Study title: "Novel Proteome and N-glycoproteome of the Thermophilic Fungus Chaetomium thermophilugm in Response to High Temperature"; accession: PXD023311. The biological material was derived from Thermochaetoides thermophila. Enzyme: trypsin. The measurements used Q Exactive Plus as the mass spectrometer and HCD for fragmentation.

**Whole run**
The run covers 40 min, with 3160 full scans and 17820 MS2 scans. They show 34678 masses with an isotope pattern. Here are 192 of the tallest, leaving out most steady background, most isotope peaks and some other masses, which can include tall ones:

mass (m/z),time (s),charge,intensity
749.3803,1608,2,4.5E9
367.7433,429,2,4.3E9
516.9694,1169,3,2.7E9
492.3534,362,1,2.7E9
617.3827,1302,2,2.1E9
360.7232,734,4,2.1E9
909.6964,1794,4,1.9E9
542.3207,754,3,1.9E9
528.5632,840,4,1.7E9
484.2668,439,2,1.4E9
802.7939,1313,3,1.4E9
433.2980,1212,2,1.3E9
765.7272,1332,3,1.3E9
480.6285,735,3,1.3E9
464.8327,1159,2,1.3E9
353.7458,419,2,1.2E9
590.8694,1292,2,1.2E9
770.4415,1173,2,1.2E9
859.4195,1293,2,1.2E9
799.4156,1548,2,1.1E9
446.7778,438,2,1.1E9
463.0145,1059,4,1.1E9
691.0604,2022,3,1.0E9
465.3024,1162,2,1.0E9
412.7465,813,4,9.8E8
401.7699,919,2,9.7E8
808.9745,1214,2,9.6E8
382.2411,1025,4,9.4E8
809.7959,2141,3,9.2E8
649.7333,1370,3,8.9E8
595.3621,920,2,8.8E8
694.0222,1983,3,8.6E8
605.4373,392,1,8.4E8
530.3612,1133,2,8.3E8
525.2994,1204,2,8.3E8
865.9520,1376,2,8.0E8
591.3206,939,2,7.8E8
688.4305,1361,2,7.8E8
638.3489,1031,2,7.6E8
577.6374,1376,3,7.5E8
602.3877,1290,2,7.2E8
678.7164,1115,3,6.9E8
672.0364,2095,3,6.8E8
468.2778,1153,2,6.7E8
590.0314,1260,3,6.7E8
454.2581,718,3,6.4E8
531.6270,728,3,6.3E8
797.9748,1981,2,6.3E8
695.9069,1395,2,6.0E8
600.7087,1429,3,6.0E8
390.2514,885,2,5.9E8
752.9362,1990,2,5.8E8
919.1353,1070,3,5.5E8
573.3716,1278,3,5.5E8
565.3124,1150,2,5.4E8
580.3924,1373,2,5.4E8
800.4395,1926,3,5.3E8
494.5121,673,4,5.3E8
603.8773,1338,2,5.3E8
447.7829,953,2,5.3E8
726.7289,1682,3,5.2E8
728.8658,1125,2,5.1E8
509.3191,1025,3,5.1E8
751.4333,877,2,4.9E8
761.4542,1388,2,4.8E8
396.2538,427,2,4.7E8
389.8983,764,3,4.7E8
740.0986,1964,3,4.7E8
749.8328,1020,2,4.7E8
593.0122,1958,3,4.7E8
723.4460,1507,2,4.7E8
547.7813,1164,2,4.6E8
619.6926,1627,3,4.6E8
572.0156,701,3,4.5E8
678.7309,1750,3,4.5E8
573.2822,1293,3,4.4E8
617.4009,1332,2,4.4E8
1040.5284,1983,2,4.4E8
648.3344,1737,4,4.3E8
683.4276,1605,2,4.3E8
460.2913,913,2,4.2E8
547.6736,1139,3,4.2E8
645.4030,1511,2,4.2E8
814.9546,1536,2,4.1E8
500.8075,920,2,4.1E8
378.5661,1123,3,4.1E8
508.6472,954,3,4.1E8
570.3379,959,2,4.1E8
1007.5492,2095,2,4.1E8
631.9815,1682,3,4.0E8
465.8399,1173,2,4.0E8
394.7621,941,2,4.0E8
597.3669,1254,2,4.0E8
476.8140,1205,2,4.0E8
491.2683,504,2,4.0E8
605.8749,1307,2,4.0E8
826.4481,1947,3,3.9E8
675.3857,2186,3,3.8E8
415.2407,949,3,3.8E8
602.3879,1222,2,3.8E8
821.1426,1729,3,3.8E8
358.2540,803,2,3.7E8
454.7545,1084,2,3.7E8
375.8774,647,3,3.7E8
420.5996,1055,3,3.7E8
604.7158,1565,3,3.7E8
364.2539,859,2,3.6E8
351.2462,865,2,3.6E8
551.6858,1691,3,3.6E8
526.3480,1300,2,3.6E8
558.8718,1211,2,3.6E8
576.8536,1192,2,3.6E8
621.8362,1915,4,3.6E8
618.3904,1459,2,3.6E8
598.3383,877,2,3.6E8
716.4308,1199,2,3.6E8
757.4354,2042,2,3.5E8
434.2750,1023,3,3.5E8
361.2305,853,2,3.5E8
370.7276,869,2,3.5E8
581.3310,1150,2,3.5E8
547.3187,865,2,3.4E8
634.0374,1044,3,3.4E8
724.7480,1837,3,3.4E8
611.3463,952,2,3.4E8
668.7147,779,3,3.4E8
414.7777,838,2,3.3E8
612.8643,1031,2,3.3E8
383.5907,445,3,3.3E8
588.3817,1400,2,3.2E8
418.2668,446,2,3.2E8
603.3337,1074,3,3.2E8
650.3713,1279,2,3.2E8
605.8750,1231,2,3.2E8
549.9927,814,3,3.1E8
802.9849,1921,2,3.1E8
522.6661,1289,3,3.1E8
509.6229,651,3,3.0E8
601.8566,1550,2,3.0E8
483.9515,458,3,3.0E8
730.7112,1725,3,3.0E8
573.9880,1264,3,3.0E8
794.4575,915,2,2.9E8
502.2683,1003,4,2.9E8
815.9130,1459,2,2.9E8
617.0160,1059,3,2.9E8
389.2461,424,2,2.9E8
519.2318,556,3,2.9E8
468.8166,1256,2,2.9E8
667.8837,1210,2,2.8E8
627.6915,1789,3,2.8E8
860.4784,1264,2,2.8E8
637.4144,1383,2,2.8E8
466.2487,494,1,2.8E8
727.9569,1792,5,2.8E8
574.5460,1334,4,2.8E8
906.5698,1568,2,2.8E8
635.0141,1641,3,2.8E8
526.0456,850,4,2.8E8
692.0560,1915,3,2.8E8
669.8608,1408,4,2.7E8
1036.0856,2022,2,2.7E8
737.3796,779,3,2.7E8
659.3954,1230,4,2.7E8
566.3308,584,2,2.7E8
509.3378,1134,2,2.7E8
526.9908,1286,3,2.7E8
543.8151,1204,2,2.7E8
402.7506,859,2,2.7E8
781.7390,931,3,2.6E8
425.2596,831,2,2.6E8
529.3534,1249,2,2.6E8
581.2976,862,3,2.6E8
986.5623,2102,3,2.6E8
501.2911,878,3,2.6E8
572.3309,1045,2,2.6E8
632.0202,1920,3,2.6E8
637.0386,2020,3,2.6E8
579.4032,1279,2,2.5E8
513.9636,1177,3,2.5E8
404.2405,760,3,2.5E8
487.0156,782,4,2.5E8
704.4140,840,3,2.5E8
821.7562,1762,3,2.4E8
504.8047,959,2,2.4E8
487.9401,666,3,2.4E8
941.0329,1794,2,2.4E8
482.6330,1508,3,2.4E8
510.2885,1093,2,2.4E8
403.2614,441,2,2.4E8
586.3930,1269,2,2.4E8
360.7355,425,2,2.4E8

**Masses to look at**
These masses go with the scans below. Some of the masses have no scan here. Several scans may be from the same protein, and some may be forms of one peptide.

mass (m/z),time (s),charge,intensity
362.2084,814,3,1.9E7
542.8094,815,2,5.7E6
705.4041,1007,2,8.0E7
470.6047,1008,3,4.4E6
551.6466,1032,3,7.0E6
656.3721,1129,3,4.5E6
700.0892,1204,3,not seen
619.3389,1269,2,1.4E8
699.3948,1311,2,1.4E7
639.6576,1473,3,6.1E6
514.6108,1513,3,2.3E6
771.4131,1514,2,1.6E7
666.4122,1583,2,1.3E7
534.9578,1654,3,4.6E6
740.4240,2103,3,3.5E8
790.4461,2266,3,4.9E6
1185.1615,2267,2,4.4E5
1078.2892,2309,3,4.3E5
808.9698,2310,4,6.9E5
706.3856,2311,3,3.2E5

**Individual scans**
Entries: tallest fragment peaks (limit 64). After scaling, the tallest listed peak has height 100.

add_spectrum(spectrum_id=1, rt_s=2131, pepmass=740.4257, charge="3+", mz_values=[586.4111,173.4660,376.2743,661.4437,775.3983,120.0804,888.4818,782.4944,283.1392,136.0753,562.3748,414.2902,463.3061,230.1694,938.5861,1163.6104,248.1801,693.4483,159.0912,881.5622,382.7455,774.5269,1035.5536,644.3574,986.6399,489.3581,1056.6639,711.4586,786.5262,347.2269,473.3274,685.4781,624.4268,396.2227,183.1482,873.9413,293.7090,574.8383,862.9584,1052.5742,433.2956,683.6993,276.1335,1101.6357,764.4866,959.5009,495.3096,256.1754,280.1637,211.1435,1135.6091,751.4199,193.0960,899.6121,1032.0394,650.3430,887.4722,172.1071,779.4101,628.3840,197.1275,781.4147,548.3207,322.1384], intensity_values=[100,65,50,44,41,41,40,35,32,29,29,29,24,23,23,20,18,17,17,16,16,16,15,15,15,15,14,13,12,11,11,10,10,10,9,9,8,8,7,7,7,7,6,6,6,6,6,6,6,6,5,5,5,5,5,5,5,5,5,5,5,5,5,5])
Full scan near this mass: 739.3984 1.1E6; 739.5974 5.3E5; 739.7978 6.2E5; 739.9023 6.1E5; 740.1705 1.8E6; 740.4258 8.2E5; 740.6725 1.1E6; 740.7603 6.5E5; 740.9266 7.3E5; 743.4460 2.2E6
Peak annotations: 376.27: y1 | 463.31: y2 | 562.37: y3 | 661.44: y4 | 774.53: y5 | 1056.66: y8 | 644.36: b3 | 775.40: b4 | 888.48: b5 | 1035.55: b6 | 1163.61: b7 | 1135.61: a7 | 283.14: QPG internal | 396.22: PGQI internal | 120.08: F immonium | 159.09: W immonium | 230.17: whole tag
Plausible peptides:
- [+229.1629]-DLWMIFQPGQIVVSK[+229.1629] (prob. 0.99)
Apparently also in the isolation window: [+229.1629]-AIPLSAVGYTGDSNPLWSITVPLK[+229.1629], 4+, precursor 740.17. Ions: 414.29: b2 | 489.36: y2 | 586.41: y3 | 624.43: b4 | 685.48: y4 | 711.46: b5 | 782.49: b6 | 786.53: y5 | 881.56: b7 | 899.61: y6 | 938.59: b8 | 986.64: y7

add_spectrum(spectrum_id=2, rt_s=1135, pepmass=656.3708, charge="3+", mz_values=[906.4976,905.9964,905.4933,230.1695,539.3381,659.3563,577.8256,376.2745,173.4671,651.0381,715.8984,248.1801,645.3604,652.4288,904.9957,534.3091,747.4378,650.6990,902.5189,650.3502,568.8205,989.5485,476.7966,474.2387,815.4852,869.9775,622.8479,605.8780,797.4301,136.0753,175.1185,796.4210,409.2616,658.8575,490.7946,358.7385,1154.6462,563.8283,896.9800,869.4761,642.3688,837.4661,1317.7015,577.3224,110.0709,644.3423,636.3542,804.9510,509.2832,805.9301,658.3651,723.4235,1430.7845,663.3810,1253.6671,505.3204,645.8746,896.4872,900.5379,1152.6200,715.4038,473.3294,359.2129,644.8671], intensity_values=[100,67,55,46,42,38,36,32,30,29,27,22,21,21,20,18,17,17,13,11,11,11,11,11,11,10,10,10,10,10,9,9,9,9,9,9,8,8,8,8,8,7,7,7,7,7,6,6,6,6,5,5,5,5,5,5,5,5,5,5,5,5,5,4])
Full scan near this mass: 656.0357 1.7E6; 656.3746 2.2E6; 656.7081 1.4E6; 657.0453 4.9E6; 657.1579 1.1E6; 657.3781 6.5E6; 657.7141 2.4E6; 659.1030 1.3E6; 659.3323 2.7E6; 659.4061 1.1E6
Peak annotations: 376.27: y1 | 505.32: y2 | 723.42: y4 | 837.47: y5 | 747.44: y9²⁺ | 804.95: y10²⁺ | 359.21: b1 | 474.24: b2 | 509.28: b5²⁺ | 622.85: b7²⁺ | 658.37: b8²⁺ | 796.42: b10²⁺ | 650.70: p-NH3³⁺ | 230.17: whole tag | 651.04: p-NH3³⁺ M+1
Plausible peptides:
- [+229.1629]-EN[+0.9840]GEK[+229.1629]LNAFEK[+229.1629] (prob. 0.85)
- none of these (prob. 0.15)

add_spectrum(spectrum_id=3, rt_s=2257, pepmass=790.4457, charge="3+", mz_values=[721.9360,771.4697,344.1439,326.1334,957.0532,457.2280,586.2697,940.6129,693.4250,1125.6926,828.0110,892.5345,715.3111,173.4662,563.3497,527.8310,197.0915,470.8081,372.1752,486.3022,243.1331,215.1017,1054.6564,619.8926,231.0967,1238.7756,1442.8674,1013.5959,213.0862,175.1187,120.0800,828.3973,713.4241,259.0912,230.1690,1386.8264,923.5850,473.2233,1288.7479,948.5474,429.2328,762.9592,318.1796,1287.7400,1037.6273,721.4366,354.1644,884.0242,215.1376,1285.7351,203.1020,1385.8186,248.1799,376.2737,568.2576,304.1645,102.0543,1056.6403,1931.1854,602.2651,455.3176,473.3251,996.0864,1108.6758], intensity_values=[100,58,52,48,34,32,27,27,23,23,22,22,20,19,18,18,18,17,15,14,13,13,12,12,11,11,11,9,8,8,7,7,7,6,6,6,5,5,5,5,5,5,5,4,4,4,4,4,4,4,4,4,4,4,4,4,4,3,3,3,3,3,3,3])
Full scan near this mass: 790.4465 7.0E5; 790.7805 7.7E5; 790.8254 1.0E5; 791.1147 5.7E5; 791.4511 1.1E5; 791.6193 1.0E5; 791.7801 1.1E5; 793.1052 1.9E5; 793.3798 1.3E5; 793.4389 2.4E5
Peak annotations: 175.12: y1 | 486.30: y4 | 940.61: y6 | 470.81: y6²⁺ | 1054.66: y7 | 527.83: y7²⁺ | 1125.69: y8 | 563.35: y8²⁺ | 1238.78: y9 | 619.89: y9²⁺ | 693.43: y10²⁺ | 1442.87: y11 | 721.94: y11²⁺ | 771.47: y12²⁺ | 828.01: y13²⁺ | 892.53: y14²⁺ | 957.05: y15²⁺ | 1013.60: y16²⁺ | 215.10: b2 | 344.14: b3 | 457.23: b4 | 586.27: b5 | 715.31: b6 | 828.40: b7 | 923.59: y6-NH3 | 1037.63: y7-NH3 | 713.42: y11-NH3²⁺ | 762.96: y12-NH3²⁺ | 884.02: y14-NH3²⁺ | 948.55: y15-NH3²⁺ | 197.09: b2-H2O | 326.13: b3-H2O | 568.26: b5-H2O | 429.23: a4 | 203.10: TE-CO internal | 213.09: TE-H2O internal | 215.14: TI internal | 231.10: TE internal | 243.13: EL internal | 259.09: EE internal | 304.16: VGF internal | 318.18: GFI internal | 354.16: ELE-H2O internal | 372.18: ELE internal | 455.32: PK[+229.1629] internal | 473.22: TELE internal | 102.05: E immonium | 120.08: F immonium | 230.17: whole tag
Plausible peptides:
- [+42.0106]-ATELEELVGFIANPK[+229.1629]PTIR (prob. 0.99)

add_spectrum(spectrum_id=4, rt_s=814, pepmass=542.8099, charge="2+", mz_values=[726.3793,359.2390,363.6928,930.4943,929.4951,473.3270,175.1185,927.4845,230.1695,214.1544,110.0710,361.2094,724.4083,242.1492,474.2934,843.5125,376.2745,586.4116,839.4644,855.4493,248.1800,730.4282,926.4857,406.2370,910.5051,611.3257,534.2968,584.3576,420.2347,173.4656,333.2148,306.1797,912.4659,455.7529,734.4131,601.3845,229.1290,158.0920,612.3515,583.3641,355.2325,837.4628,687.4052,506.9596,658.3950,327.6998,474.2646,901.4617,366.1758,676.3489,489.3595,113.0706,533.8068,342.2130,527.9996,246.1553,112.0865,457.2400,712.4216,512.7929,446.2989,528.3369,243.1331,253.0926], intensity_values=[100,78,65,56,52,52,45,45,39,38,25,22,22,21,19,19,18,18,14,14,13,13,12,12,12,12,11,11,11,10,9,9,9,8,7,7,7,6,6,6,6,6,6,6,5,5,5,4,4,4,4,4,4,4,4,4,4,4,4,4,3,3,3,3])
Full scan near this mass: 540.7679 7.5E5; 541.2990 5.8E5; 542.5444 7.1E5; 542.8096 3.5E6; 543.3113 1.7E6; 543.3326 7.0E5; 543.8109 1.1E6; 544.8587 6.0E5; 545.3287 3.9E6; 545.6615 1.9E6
Peak annotations: 175.12: y1 | 246.16: y2 | 359.24: y3 | 474.26: y4 | 611.33: y5 | 724.41: y6 | 361.21: b1 | 474.29: b2 | 726.38: b4 | 363.69: b4²⁺ | 839.46: b5 | 420.23: b5²⁺ | 910.51: b6 | 455.75: b6²⁺ | 158.09: y1-NH3 | 229.13: y2-NH3 | 342.21: y3-NH3 | 457.24: y4-NH3 | 333.21: a1 | 446.30: a2 | 533.81: p-H2O²⁺ | 534.30: p-NH3²⁺ | 253.09: HD internal | 366.18: LHD internal | 110.07: H immonium | 112.09: R-NH3 immonium | 230.17: whole tag
Plausible peptides:
- [+229.1629]-MLHDIAR (prob. 0.99)

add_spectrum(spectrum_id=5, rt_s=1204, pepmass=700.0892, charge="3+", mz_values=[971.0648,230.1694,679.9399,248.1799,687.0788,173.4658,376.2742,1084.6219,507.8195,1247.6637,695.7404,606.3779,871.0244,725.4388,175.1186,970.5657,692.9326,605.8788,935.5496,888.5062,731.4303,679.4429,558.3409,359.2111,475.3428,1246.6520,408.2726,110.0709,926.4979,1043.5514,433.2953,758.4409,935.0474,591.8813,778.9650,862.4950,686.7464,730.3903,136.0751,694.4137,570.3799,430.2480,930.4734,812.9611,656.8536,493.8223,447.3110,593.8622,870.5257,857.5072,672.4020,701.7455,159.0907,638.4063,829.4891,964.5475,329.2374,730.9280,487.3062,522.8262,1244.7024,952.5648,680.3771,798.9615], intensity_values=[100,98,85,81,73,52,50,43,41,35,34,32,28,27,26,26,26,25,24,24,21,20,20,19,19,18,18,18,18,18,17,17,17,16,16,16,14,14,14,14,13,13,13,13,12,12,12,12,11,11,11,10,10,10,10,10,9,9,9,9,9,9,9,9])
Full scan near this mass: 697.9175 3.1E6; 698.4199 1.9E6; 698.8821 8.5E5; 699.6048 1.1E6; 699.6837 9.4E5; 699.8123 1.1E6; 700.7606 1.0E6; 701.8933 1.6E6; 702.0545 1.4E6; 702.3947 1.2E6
Peak annotations: 376.27: y1 | 475.34: y2 | 638.41: y3 | 725.44: y4 | 888.51: y5 | 1084.62: y7 | 870.53: y11²⁺ | 359.21: b1 | 430.25: b2 | 507.82: b5²⁺ | 605.88: b7²⁺ | 730.93: b9²⁺ | 694.41: p-NH3³⁺ | 136.08: Y immonium | 230.17: whole tag | 606.38: b7²⁺ M+1
Plausible peptides:
- [+229.1629]-EAINK[+229.1629]PVYSYVK[+229.1629] (prob. 0.99)

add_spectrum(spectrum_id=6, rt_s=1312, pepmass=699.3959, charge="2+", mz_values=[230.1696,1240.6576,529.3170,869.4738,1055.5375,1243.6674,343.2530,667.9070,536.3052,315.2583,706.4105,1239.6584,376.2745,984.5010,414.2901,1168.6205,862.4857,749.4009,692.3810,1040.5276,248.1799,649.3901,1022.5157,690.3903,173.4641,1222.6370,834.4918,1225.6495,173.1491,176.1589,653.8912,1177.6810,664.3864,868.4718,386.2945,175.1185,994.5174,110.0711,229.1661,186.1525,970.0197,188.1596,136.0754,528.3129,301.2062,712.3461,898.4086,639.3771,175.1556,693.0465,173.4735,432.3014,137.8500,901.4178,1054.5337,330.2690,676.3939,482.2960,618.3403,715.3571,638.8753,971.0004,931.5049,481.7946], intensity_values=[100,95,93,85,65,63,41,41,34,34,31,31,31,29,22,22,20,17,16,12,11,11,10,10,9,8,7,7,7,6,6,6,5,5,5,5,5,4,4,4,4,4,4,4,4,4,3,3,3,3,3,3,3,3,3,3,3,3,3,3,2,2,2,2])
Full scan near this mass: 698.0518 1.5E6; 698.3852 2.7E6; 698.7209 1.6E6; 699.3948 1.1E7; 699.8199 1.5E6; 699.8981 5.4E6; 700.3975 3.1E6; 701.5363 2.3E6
Peak annotations: 376.27: y1 | 536.31: y2 | 649.39: y3 | 706.41: y4 | 869.47: y5 | 984.50: y6 | 1055.54: y7 | 343.25: b1 | 414.29: b2 | 529.32: b3 | 692.38: b4 | 749.40: b5 | 862.49: b6 | 1022.52: b7 | 315.26: a1 | 386.29: a2 | 664.39: a4 | 834.49: a6 | 994.52: a7 | 690.39: p-H2O²⁺ | 136.08: Y immonium | 230.17: whole tag
Plausible peptides:
- [+229.1629]-IADYGLC[+57.0215]K[+229.1629] (prob. 0.99)

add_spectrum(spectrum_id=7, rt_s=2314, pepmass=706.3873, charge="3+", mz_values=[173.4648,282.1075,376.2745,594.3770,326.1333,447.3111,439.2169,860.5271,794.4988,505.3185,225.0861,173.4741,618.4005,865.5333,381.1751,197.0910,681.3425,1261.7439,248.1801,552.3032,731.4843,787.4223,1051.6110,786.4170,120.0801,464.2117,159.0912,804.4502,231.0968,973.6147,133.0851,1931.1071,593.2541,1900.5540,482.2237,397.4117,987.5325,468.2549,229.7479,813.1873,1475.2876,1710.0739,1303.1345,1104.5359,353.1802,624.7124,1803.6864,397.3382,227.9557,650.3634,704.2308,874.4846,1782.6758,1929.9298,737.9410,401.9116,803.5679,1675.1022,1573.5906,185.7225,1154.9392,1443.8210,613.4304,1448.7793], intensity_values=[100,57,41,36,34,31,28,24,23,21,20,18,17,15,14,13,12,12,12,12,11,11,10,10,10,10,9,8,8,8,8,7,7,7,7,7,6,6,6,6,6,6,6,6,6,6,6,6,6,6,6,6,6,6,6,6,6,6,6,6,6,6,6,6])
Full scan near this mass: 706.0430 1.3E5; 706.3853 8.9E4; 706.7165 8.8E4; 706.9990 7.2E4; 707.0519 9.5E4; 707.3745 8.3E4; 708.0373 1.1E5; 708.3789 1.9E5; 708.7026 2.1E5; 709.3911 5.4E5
Peak annotations: no assignments
Plausible peptides: no confident match

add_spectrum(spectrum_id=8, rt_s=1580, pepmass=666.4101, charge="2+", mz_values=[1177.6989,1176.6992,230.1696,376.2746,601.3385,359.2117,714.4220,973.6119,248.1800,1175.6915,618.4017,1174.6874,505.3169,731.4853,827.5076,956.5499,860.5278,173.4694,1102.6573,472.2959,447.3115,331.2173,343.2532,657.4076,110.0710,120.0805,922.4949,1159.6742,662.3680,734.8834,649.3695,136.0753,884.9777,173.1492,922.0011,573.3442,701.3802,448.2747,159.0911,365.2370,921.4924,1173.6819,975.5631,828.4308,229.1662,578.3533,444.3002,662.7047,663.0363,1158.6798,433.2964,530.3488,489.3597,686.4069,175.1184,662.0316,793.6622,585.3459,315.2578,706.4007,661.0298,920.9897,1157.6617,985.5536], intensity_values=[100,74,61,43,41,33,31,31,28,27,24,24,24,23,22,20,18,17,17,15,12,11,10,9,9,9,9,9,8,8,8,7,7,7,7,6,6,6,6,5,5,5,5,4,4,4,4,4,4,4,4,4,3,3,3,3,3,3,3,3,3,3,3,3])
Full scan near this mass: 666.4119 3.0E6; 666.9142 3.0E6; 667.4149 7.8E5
Peak annotations: 376.27: y1 | 505.32: y2 | 618.40: y3 | 731.49: y4 | 860.53: y5 | 973.61: y6 | 359.21: b1 | 472.30: b2 | 601.34: b3 | 714.42: b4 | 827.51: b5 | 956.55: b6 | 331.22: a1 | 444.30: a2 | 573.34: a3 | 657.41: p-H2O²⁺ | 230.17: whole tag
Plausible peptides:
- [+229.1629]-ELELLEK[+229.1629] (prob. 0.99)

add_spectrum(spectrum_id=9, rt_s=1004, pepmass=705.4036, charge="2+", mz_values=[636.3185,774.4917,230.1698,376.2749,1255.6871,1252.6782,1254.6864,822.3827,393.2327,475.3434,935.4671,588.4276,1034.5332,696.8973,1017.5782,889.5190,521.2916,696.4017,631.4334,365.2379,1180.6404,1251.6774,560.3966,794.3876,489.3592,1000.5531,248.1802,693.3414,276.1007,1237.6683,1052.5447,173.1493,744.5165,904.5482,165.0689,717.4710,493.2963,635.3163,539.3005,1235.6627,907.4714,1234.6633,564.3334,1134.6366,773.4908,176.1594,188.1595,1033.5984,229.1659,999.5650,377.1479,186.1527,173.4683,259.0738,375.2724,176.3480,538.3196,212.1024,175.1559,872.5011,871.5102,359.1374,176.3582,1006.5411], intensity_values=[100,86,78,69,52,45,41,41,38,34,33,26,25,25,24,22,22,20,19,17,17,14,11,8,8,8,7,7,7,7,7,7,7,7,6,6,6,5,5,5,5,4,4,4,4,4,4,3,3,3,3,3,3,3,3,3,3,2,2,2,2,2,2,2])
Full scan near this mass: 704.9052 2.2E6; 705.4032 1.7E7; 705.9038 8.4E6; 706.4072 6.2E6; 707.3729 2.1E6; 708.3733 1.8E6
Peak annotations: 376.27: y1 | 475.34: y2 | 588.43: y3 | 717.47: y4 | 774.49: y5 | 889.52: y6 | 1017.58: y7 | 393.23: b1 | 521.29: b2 | 636.32: b3 | 693.34: b4 | 822.38: b5 | 935.47: b6 | 1034.53: b7 | 871.51: y6-H2O | 999.57: y7-H2O | 1000.55: y7-NH3 | 365.24: a1 | 493.30: a2 | 794.39: a5 | 907.47: a6 | 1006.54: a7 | 696.40: p-H2O²⁺ | 696.90: p-NH3²⁺ | 230.17: whole tag
Plausible peptides:
- [+229.1629]-YQDGEIVK[+229.1629] (prob. 0.99)

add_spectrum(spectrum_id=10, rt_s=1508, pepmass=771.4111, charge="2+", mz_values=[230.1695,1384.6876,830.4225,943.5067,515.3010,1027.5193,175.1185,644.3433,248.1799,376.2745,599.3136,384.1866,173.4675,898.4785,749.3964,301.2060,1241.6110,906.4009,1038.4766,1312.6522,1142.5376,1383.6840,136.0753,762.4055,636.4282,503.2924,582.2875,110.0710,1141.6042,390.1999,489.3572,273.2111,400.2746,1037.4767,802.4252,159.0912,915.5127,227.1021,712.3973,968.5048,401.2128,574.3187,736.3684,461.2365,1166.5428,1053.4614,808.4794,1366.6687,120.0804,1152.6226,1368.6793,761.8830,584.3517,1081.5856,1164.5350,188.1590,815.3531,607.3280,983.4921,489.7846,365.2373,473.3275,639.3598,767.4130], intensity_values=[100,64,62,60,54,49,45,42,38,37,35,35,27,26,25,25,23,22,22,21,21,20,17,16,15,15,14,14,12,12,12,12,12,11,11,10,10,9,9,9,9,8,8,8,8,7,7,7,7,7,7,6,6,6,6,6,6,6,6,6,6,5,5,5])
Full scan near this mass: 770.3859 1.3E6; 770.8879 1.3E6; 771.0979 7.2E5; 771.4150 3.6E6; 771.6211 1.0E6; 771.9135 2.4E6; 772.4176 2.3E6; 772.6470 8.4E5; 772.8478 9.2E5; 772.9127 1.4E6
Peak annotations: 376.27: y1 | 489.36: y2 | 636.43: y3 | 808.48: y5 | 968.50: y6 | 1081.59: y7 | 1152.62: y8 | 390.20: b1 | 461.24: b2 | 574.32: b3 | 906.40: b6 | 1053.46: b7 | 1166.54: b8 | 762.41: p-H2O²⁺ | 120.08: F immonium | 230.17: whole tag
Plausible peptides:
- [+229.1629]-C[+57.0215]ALC[+57.0215]GDFLK[+229.1629] (prob. 0.90)
Apparently also in the isolation window: [+229.1629]-FTEEWDISQR, 2+, precursor 770.38. Ions: 175.12: y1 | 503.29: y4 | 607.33: b3 | 736.37: b4 | 1037.48: b6

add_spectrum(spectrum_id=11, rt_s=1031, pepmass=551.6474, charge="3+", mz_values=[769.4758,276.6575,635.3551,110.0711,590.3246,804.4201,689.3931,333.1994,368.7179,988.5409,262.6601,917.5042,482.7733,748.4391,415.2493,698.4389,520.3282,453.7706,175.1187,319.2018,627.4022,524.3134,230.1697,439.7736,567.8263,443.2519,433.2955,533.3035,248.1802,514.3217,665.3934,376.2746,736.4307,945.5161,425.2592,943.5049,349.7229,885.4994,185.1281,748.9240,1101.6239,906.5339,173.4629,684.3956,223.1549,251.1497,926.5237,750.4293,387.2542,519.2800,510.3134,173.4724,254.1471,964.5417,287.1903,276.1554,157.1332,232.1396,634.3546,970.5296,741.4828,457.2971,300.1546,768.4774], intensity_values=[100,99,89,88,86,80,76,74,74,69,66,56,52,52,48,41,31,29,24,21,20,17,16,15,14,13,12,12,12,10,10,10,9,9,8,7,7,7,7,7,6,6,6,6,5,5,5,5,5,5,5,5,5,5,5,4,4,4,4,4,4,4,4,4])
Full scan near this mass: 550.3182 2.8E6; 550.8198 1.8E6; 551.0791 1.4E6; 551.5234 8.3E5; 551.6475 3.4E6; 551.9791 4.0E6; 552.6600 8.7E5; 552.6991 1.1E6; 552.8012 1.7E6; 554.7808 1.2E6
Peak annotations: 175.12: y1 | 533.30: y5 | 590.32: y6 | 689.39: y7 | 804.42: y8 | 917.50: y9 | 988.54: y10 | 1101.62: y11 | 287.19: b1 | 415.25: b2 | 276.66: b3²⁺ | 665.39: b4 | 333.20: b4²⁺ | 736.43: b5 | 368.72: b5²⁺ | 425.26: b6²⁺ | 964.54: b7 | 482.77: b7²⁺ | 970.53: y10-H2O | 387.25: a2 | 524.31: a3 | 157.13: LA-CO internal | 185.13: LA internal | 223.15: HL-CO internal | 251.15: HL internal | 300.15: ALD internal | 110.07: H immonium | 230.17: whole tag
Plausible peptides:
- [+229.1629]-GQHLALDVGGSTLR (prob. 0.99)
Apparently also in the isolation window: [+229.1629]-NIGIAAHIDSGK[+229.1629], 3+, precursor 551.99. Ions: 376.27: y1 | 433.30: y2 | 457.30: b2 | 514.32: b3 | 520.33: y3 | 627.40: b4 | 635.36: y4 | 698.44: b5 | 748.44: y5 | 769.48: b6 | 885.50: y6 | 906.53: b7

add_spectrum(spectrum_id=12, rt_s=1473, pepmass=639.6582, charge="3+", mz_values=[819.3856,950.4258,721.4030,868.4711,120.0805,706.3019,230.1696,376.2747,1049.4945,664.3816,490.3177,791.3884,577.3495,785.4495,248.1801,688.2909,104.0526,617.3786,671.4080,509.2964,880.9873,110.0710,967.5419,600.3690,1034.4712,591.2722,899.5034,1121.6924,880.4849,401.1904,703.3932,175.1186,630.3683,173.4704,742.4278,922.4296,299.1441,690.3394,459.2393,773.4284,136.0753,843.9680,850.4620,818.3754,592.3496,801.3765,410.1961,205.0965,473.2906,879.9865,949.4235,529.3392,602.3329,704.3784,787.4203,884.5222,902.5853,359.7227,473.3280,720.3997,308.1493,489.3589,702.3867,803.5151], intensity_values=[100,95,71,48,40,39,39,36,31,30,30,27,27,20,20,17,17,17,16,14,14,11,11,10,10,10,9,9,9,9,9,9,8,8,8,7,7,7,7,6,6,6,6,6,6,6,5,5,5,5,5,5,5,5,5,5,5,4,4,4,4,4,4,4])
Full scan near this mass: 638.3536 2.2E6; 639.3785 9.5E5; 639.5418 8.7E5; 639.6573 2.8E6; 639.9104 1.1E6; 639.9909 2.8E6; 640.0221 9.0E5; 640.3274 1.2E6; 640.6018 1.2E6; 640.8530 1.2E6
Peak annotations: 376.27: y1 | 490.32: y2 | 577.35: y3 | 664.38: y4 | 721.40: y5 | 868.47: y6 | 967.54: y7 | 459.24: b2 | 706.30: b4 | 819.39: b5 | 950.43: b6 | 1049.49: b7 | 473.29: y2-NH3 | 703.39: y5-H2O | 704.38: y5-NH3 | 850.46: y6-H2O | 688.29: b4-H2O | 801.38: b5-H2O | 591.27: a3 | 791.39: a5 | 922.43: a6 | 205.10: FG internal | 104.05: M immonium | 120.08: F immonium | 230.17: whole tag
Plausible peptides:
- [+229.1629]-NDC[+57.0215]SLMVFGSSNK[+229.1629] (prob. 0.99)

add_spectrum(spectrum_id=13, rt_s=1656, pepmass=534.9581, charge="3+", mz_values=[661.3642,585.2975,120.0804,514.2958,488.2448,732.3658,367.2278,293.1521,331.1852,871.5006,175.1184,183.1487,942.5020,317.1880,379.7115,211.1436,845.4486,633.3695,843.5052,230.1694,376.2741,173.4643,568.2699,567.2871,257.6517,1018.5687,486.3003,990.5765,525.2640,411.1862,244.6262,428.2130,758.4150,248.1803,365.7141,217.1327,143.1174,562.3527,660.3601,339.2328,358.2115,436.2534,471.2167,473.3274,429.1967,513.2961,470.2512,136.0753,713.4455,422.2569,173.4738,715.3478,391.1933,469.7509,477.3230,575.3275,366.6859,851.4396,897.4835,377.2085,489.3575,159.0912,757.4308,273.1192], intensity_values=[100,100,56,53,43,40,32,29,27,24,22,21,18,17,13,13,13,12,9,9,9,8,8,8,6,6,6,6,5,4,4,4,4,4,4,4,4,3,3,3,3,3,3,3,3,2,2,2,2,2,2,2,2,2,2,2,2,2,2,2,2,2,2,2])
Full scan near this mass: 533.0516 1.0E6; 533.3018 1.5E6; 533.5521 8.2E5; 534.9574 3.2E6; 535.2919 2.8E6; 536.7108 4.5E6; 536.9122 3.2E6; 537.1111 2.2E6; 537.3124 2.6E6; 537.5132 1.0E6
Peak annotations: 175.12: y1 | 391.19: y3 | 488.24: y4 | 244.63: y4²⁺ | 585.30: y5 | 293.15: y5²⁺ | 732.37: y6 | 366.69: y6²⁺ | 845.45: y7 | 942.50: y8 | 367.23: b1 | 514.30: b2 | 257.65: b2²⁺ | 661.36: b3 | 331.19: b3²⁺ | 758.42: b4 | 379.71: b4²⁺ | 871.50: b5 | 436.25: b5²⁺ | 1018.57: b6 | 273.12: y2-NH3 | 471.22: y4-NH3 | 567.29: y5-H2O | 568.27: y5-NH3 | 339.23: a1 | 486.30: a2 | 633.37: a3 | 843.51: a5 | 990.58: a6 | 183.15: PL-CO internal | 211.14: PL internal | 358.21: FPL internal | 411.19: PPTD internal | 120.08: F immonium | 230.17: whole tag
Plausible peptides:
- [+229.1629]-HFFPLFPPTDR (prob. 0.99)

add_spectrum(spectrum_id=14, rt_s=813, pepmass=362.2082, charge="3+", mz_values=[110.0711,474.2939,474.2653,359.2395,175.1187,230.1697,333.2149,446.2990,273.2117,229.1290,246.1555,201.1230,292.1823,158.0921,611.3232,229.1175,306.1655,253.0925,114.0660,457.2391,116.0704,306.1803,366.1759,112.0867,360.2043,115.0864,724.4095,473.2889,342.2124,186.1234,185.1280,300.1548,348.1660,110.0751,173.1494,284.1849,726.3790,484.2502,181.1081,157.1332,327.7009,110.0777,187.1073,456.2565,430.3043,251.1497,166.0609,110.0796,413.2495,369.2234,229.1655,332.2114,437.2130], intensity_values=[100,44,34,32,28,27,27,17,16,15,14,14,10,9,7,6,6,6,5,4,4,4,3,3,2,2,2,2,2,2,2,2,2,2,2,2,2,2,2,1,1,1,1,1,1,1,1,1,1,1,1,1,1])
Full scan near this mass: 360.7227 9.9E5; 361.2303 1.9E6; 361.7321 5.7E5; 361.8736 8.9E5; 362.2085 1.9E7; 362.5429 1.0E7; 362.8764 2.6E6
Same neutral mass as scan 4, in a different charge state and at about the same time. Shared peaks include scan 4's b2, b4, y1, y2, y3, y4, y5 and y6.
Peak annotations: 175.12: y1 | 246.16: y2 | 359.24: y3 | 474.27: y4 | 611.32: y5 | 306.17: y5²⁺ | 724.41: y6 | 474.29: b2 | 306.18: b3²⁺ | 726.38: b4 | 158.09: y1-NH3 | 229.13: y2-NH3 | 342.21: y3-NH3 | 456.26: y4-H2O | 457.24: y4-NH3 | 333.21: a1 | 446.30: a2 | 157.13: IA-CO internal | 185.13: IA internal | 201.12: DI-CO internal | 229.12: DI internal | 251.15: LH internal | 253.09: HD internal | 300.15: DIA internal | 366.18: LHD internal | 437.21: HDIA internal | 110.07: H immonium | 112.09: R-NH3 immonium | 230.17: whole tag
Plausible peptides:
- [+229.1629]-MLHDIAR (prob. 0.99)

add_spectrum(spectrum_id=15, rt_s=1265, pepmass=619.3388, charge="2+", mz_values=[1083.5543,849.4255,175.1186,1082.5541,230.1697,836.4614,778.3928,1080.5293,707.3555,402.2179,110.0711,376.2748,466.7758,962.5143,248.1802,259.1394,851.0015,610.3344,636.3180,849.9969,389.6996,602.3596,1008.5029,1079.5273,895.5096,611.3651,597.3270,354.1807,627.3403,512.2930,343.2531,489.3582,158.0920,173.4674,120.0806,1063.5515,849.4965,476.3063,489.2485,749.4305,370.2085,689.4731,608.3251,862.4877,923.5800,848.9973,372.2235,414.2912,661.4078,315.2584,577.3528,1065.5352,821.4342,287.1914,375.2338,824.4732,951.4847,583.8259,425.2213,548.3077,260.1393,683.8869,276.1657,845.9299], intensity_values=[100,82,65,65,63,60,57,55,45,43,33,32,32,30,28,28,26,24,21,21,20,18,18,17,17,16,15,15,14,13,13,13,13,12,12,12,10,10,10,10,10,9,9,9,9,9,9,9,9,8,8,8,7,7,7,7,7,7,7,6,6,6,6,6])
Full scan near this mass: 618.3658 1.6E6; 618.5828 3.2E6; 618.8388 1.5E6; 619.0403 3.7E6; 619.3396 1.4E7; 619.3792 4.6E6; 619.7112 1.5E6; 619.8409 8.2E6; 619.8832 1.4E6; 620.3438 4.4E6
Peak annotations: 175.12: y1 | 276.17: y2 | 602.36: y6 | 749.43: y7 | 836.46: y8 | 951.48: y9 | 287.19: b1 | 402.22: b2 | 489.25: b3 | 636.32: b4 | 707.36: b5 | 778.39: b6 | 849.43: b7 | 962.51: b8 | 1063.55: b9 | 158.09: y1-NH3 | 259.14: y2-NH3 | 372.22: y3-NH3 | 608.33: a4 | 821.43: a7 | 610.33: p-H2O²⁺ | 120.08: F immonium | 230.17: whole tag
Plausible peptides:
- [+229.1629]-GDSFAAALTR (prob. 0.99)

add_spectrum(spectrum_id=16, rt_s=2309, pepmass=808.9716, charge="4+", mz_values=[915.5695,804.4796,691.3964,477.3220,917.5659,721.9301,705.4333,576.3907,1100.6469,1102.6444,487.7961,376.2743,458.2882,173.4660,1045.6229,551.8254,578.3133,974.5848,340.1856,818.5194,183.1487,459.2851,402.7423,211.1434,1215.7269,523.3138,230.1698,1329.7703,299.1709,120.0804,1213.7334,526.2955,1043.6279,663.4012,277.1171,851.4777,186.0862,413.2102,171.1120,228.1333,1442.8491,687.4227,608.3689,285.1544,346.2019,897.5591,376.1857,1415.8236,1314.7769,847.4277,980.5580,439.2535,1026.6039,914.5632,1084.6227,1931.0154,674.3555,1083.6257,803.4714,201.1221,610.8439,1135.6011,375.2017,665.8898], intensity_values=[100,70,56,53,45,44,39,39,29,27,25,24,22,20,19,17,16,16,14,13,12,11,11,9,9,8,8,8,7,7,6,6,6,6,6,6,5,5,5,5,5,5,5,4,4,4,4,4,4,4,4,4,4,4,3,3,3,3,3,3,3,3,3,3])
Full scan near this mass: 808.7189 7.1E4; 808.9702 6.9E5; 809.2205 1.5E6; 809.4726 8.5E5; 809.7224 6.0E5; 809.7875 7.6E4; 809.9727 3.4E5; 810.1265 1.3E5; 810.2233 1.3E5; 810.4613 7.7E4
Peak annotations: 376.27: y1 | 477.32: y2 | 576.39: y3 | 705.43: y4 | 818.52: y5 | 915.57: y6 | 458.29: y6²⁺ | 1043.63: y7 | 1100.65: y8 | 1213.73: y9 | 1314.78: y10 | 1415.82: y11 | 578.31: b3 | 691.40: b4 | 804.48: b5 | 917.57: b6 | 974.58: b7 | 1045.62: b8 | 1102.64: b9 | 1215.73: b10 | 1329.77: b11 | 1442.85: b12 | 687.42: y4-H2O | 897.56: y6-H2O | 1026.60: y7-NH3 | 1083.63: y8-NH3 | 663.40: a4 | 171.11: LG internal | 183.15: PL-CO internal | 186.09: GQ internal | 201.12: VT internal | 211.14: PL internal | 228.13: NL internal | 277.12: FE internal | 285.15: GLN internal | 299.17: LGQ internal | 340.19: PLE internal | 375.20: NLF internal | 376.19: FEV internal | 439.25: PLEV internal | 120.08: F immonium | 230.17: whole tag | 1084.62: y8-NH3 M+1
Plausible peptides:
- [+229.1629]-FSNLLLGAGLNLFEVTTLGQPLEVTK[+229.1629] (prob. 0.99)

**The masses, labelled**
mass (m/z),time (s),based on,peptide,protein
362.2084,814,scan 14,[+229.1629]-MLHDIAR,Mitochondrial import inner membrane translocase subunit TIM50 (G0SI68)
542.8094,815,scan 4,[+229.1629]-MLHDIAR,Mitochondrial import inner membrane translocase subunit TIM50 (G0SI68)
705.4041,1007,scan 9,[+229.1629]-YQDGEIVK[+229.1629],Mitochondrial import inner membrane translocase subunit TIM50 (G0SI68)
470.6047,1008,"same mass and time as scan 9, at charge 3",[+229.1629]-YQDGEIVK[+229.1629],Mitochondrial import inner membrane translocase subunit TIM50 (G0SI68)
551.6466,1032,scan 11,[+229.1629]-GQHLALDVGGSTLR,Phosphotransferase (G0SA67)
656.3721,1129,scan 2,[+229.1629]-EN[+0.9840]GEK[+229.1629]LNAFEK[+229.1629],Putative mitochondrial carrier protein (G0S028)
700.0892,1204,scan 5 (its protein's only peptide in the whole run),[+229.1629]-EAINK[+229.1629]PVYSYVK[+229.1629],Ysc84 actin-binding domain-containing protein (G0S3A4) (rests on one peptide)
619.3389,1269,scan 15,[+229.1629]-GDSFAAALTR,Putative mitochondrial carrier protein (G0S028)
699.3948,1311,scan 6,[+229.1629]-IADYGLC[+57.0215]K[+229.1629],Protein kinase C-like (G0S7P8)
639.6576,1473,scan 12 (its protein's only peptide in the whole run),[+229.1629]-NDC[+57.0215]SLMVFGSSNK[+229.1629],HT_0061110 (rests on one peptide)
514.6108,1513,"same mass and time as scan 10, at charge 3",[+229.1629]-C[+57.0215]ALC[+57.0215]GDFLK[+229.1629],Protein kinase C-like (G0S7P8)
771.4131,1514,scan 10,[+229.1629]-C[+57.0215]ALC[+57.0215]GDFLK[+229.1629],Protein kinase C-like (G0S7P8)
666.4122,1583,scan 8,[+229.1629]-ELELLEK[+229.1629],Phosphotransferase (G0SA67)
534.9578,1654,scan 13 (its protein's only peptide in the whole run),[+229.1629]-HFFPLFPPTDR,DNA polymerase alpha subunit B (G0SHD6) (rests on one peptide)
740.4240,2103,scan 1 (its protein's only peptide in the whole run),[+229.1629]-DLWMIFQPGQIVVSK[+229.1629],AAA+ ATPase domain-containing protein (G0RZS4) (rests on one peptide)
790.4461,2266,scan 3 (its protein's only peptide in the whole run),[+42.0106]-ATELEELVGFIANPK[+229.1629]PTIR,Protein HGH1 homolog (G0S5J3) (rests on one peptide)
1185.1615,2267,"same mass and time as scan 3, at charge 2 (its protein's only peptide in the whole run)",[+42.0106]-ATELEELVGFIANPK[+229.1629]PTIR,Protein HGH1 homolog (G0S5J3) (rests on one peptide)
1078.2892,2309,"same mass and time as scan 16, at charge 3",[+229.1629]-FSNLLLGAGLNLFEVTTLGQPLEVTK[+229.1629],Putative mitochondrial carrier protein (G0S028)
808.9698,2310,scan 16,[+229.1629]-FSNLLLGAGLNLFEVTTLGQPLEVTK[+229.1629],Putative mitochondrial carrier protein (G0S028)
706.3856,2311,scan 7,unassigned,-

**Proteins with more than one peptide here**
- Scans 2, 15 and 16: 3 peptides of Putative mitochondrial carrier protein (CTHT_0008520, G0S028, Chaetomium thermophilum). These scans cover residues 22-47, 55-64 and 209-219 of its 315 residues.
- Scans 4, 9 and 14: 2 peptides of Mitochondrial import inner membrane translocase subunit TIM50 (CTHT_0074700, G0SI68, Chaetomium thermophilum). These scans cover residues 311-318 and 455-461 of its 525 residues.
- Scans 6 and 10: 2 peptides of Protein kinase C-like (CTHT_0037100, G0S7P8, Chaetomium thermophilum). These scans cover residues 454-462 and 962-969 of its 1147 residues.
- Scans 8 and 11: 2 peptides of Phosphotransferase (CTHT_0041180, G0SA67, Chaetomium thermophilum). These scans cover residues 115-128 and 487-493 of its 549 residues.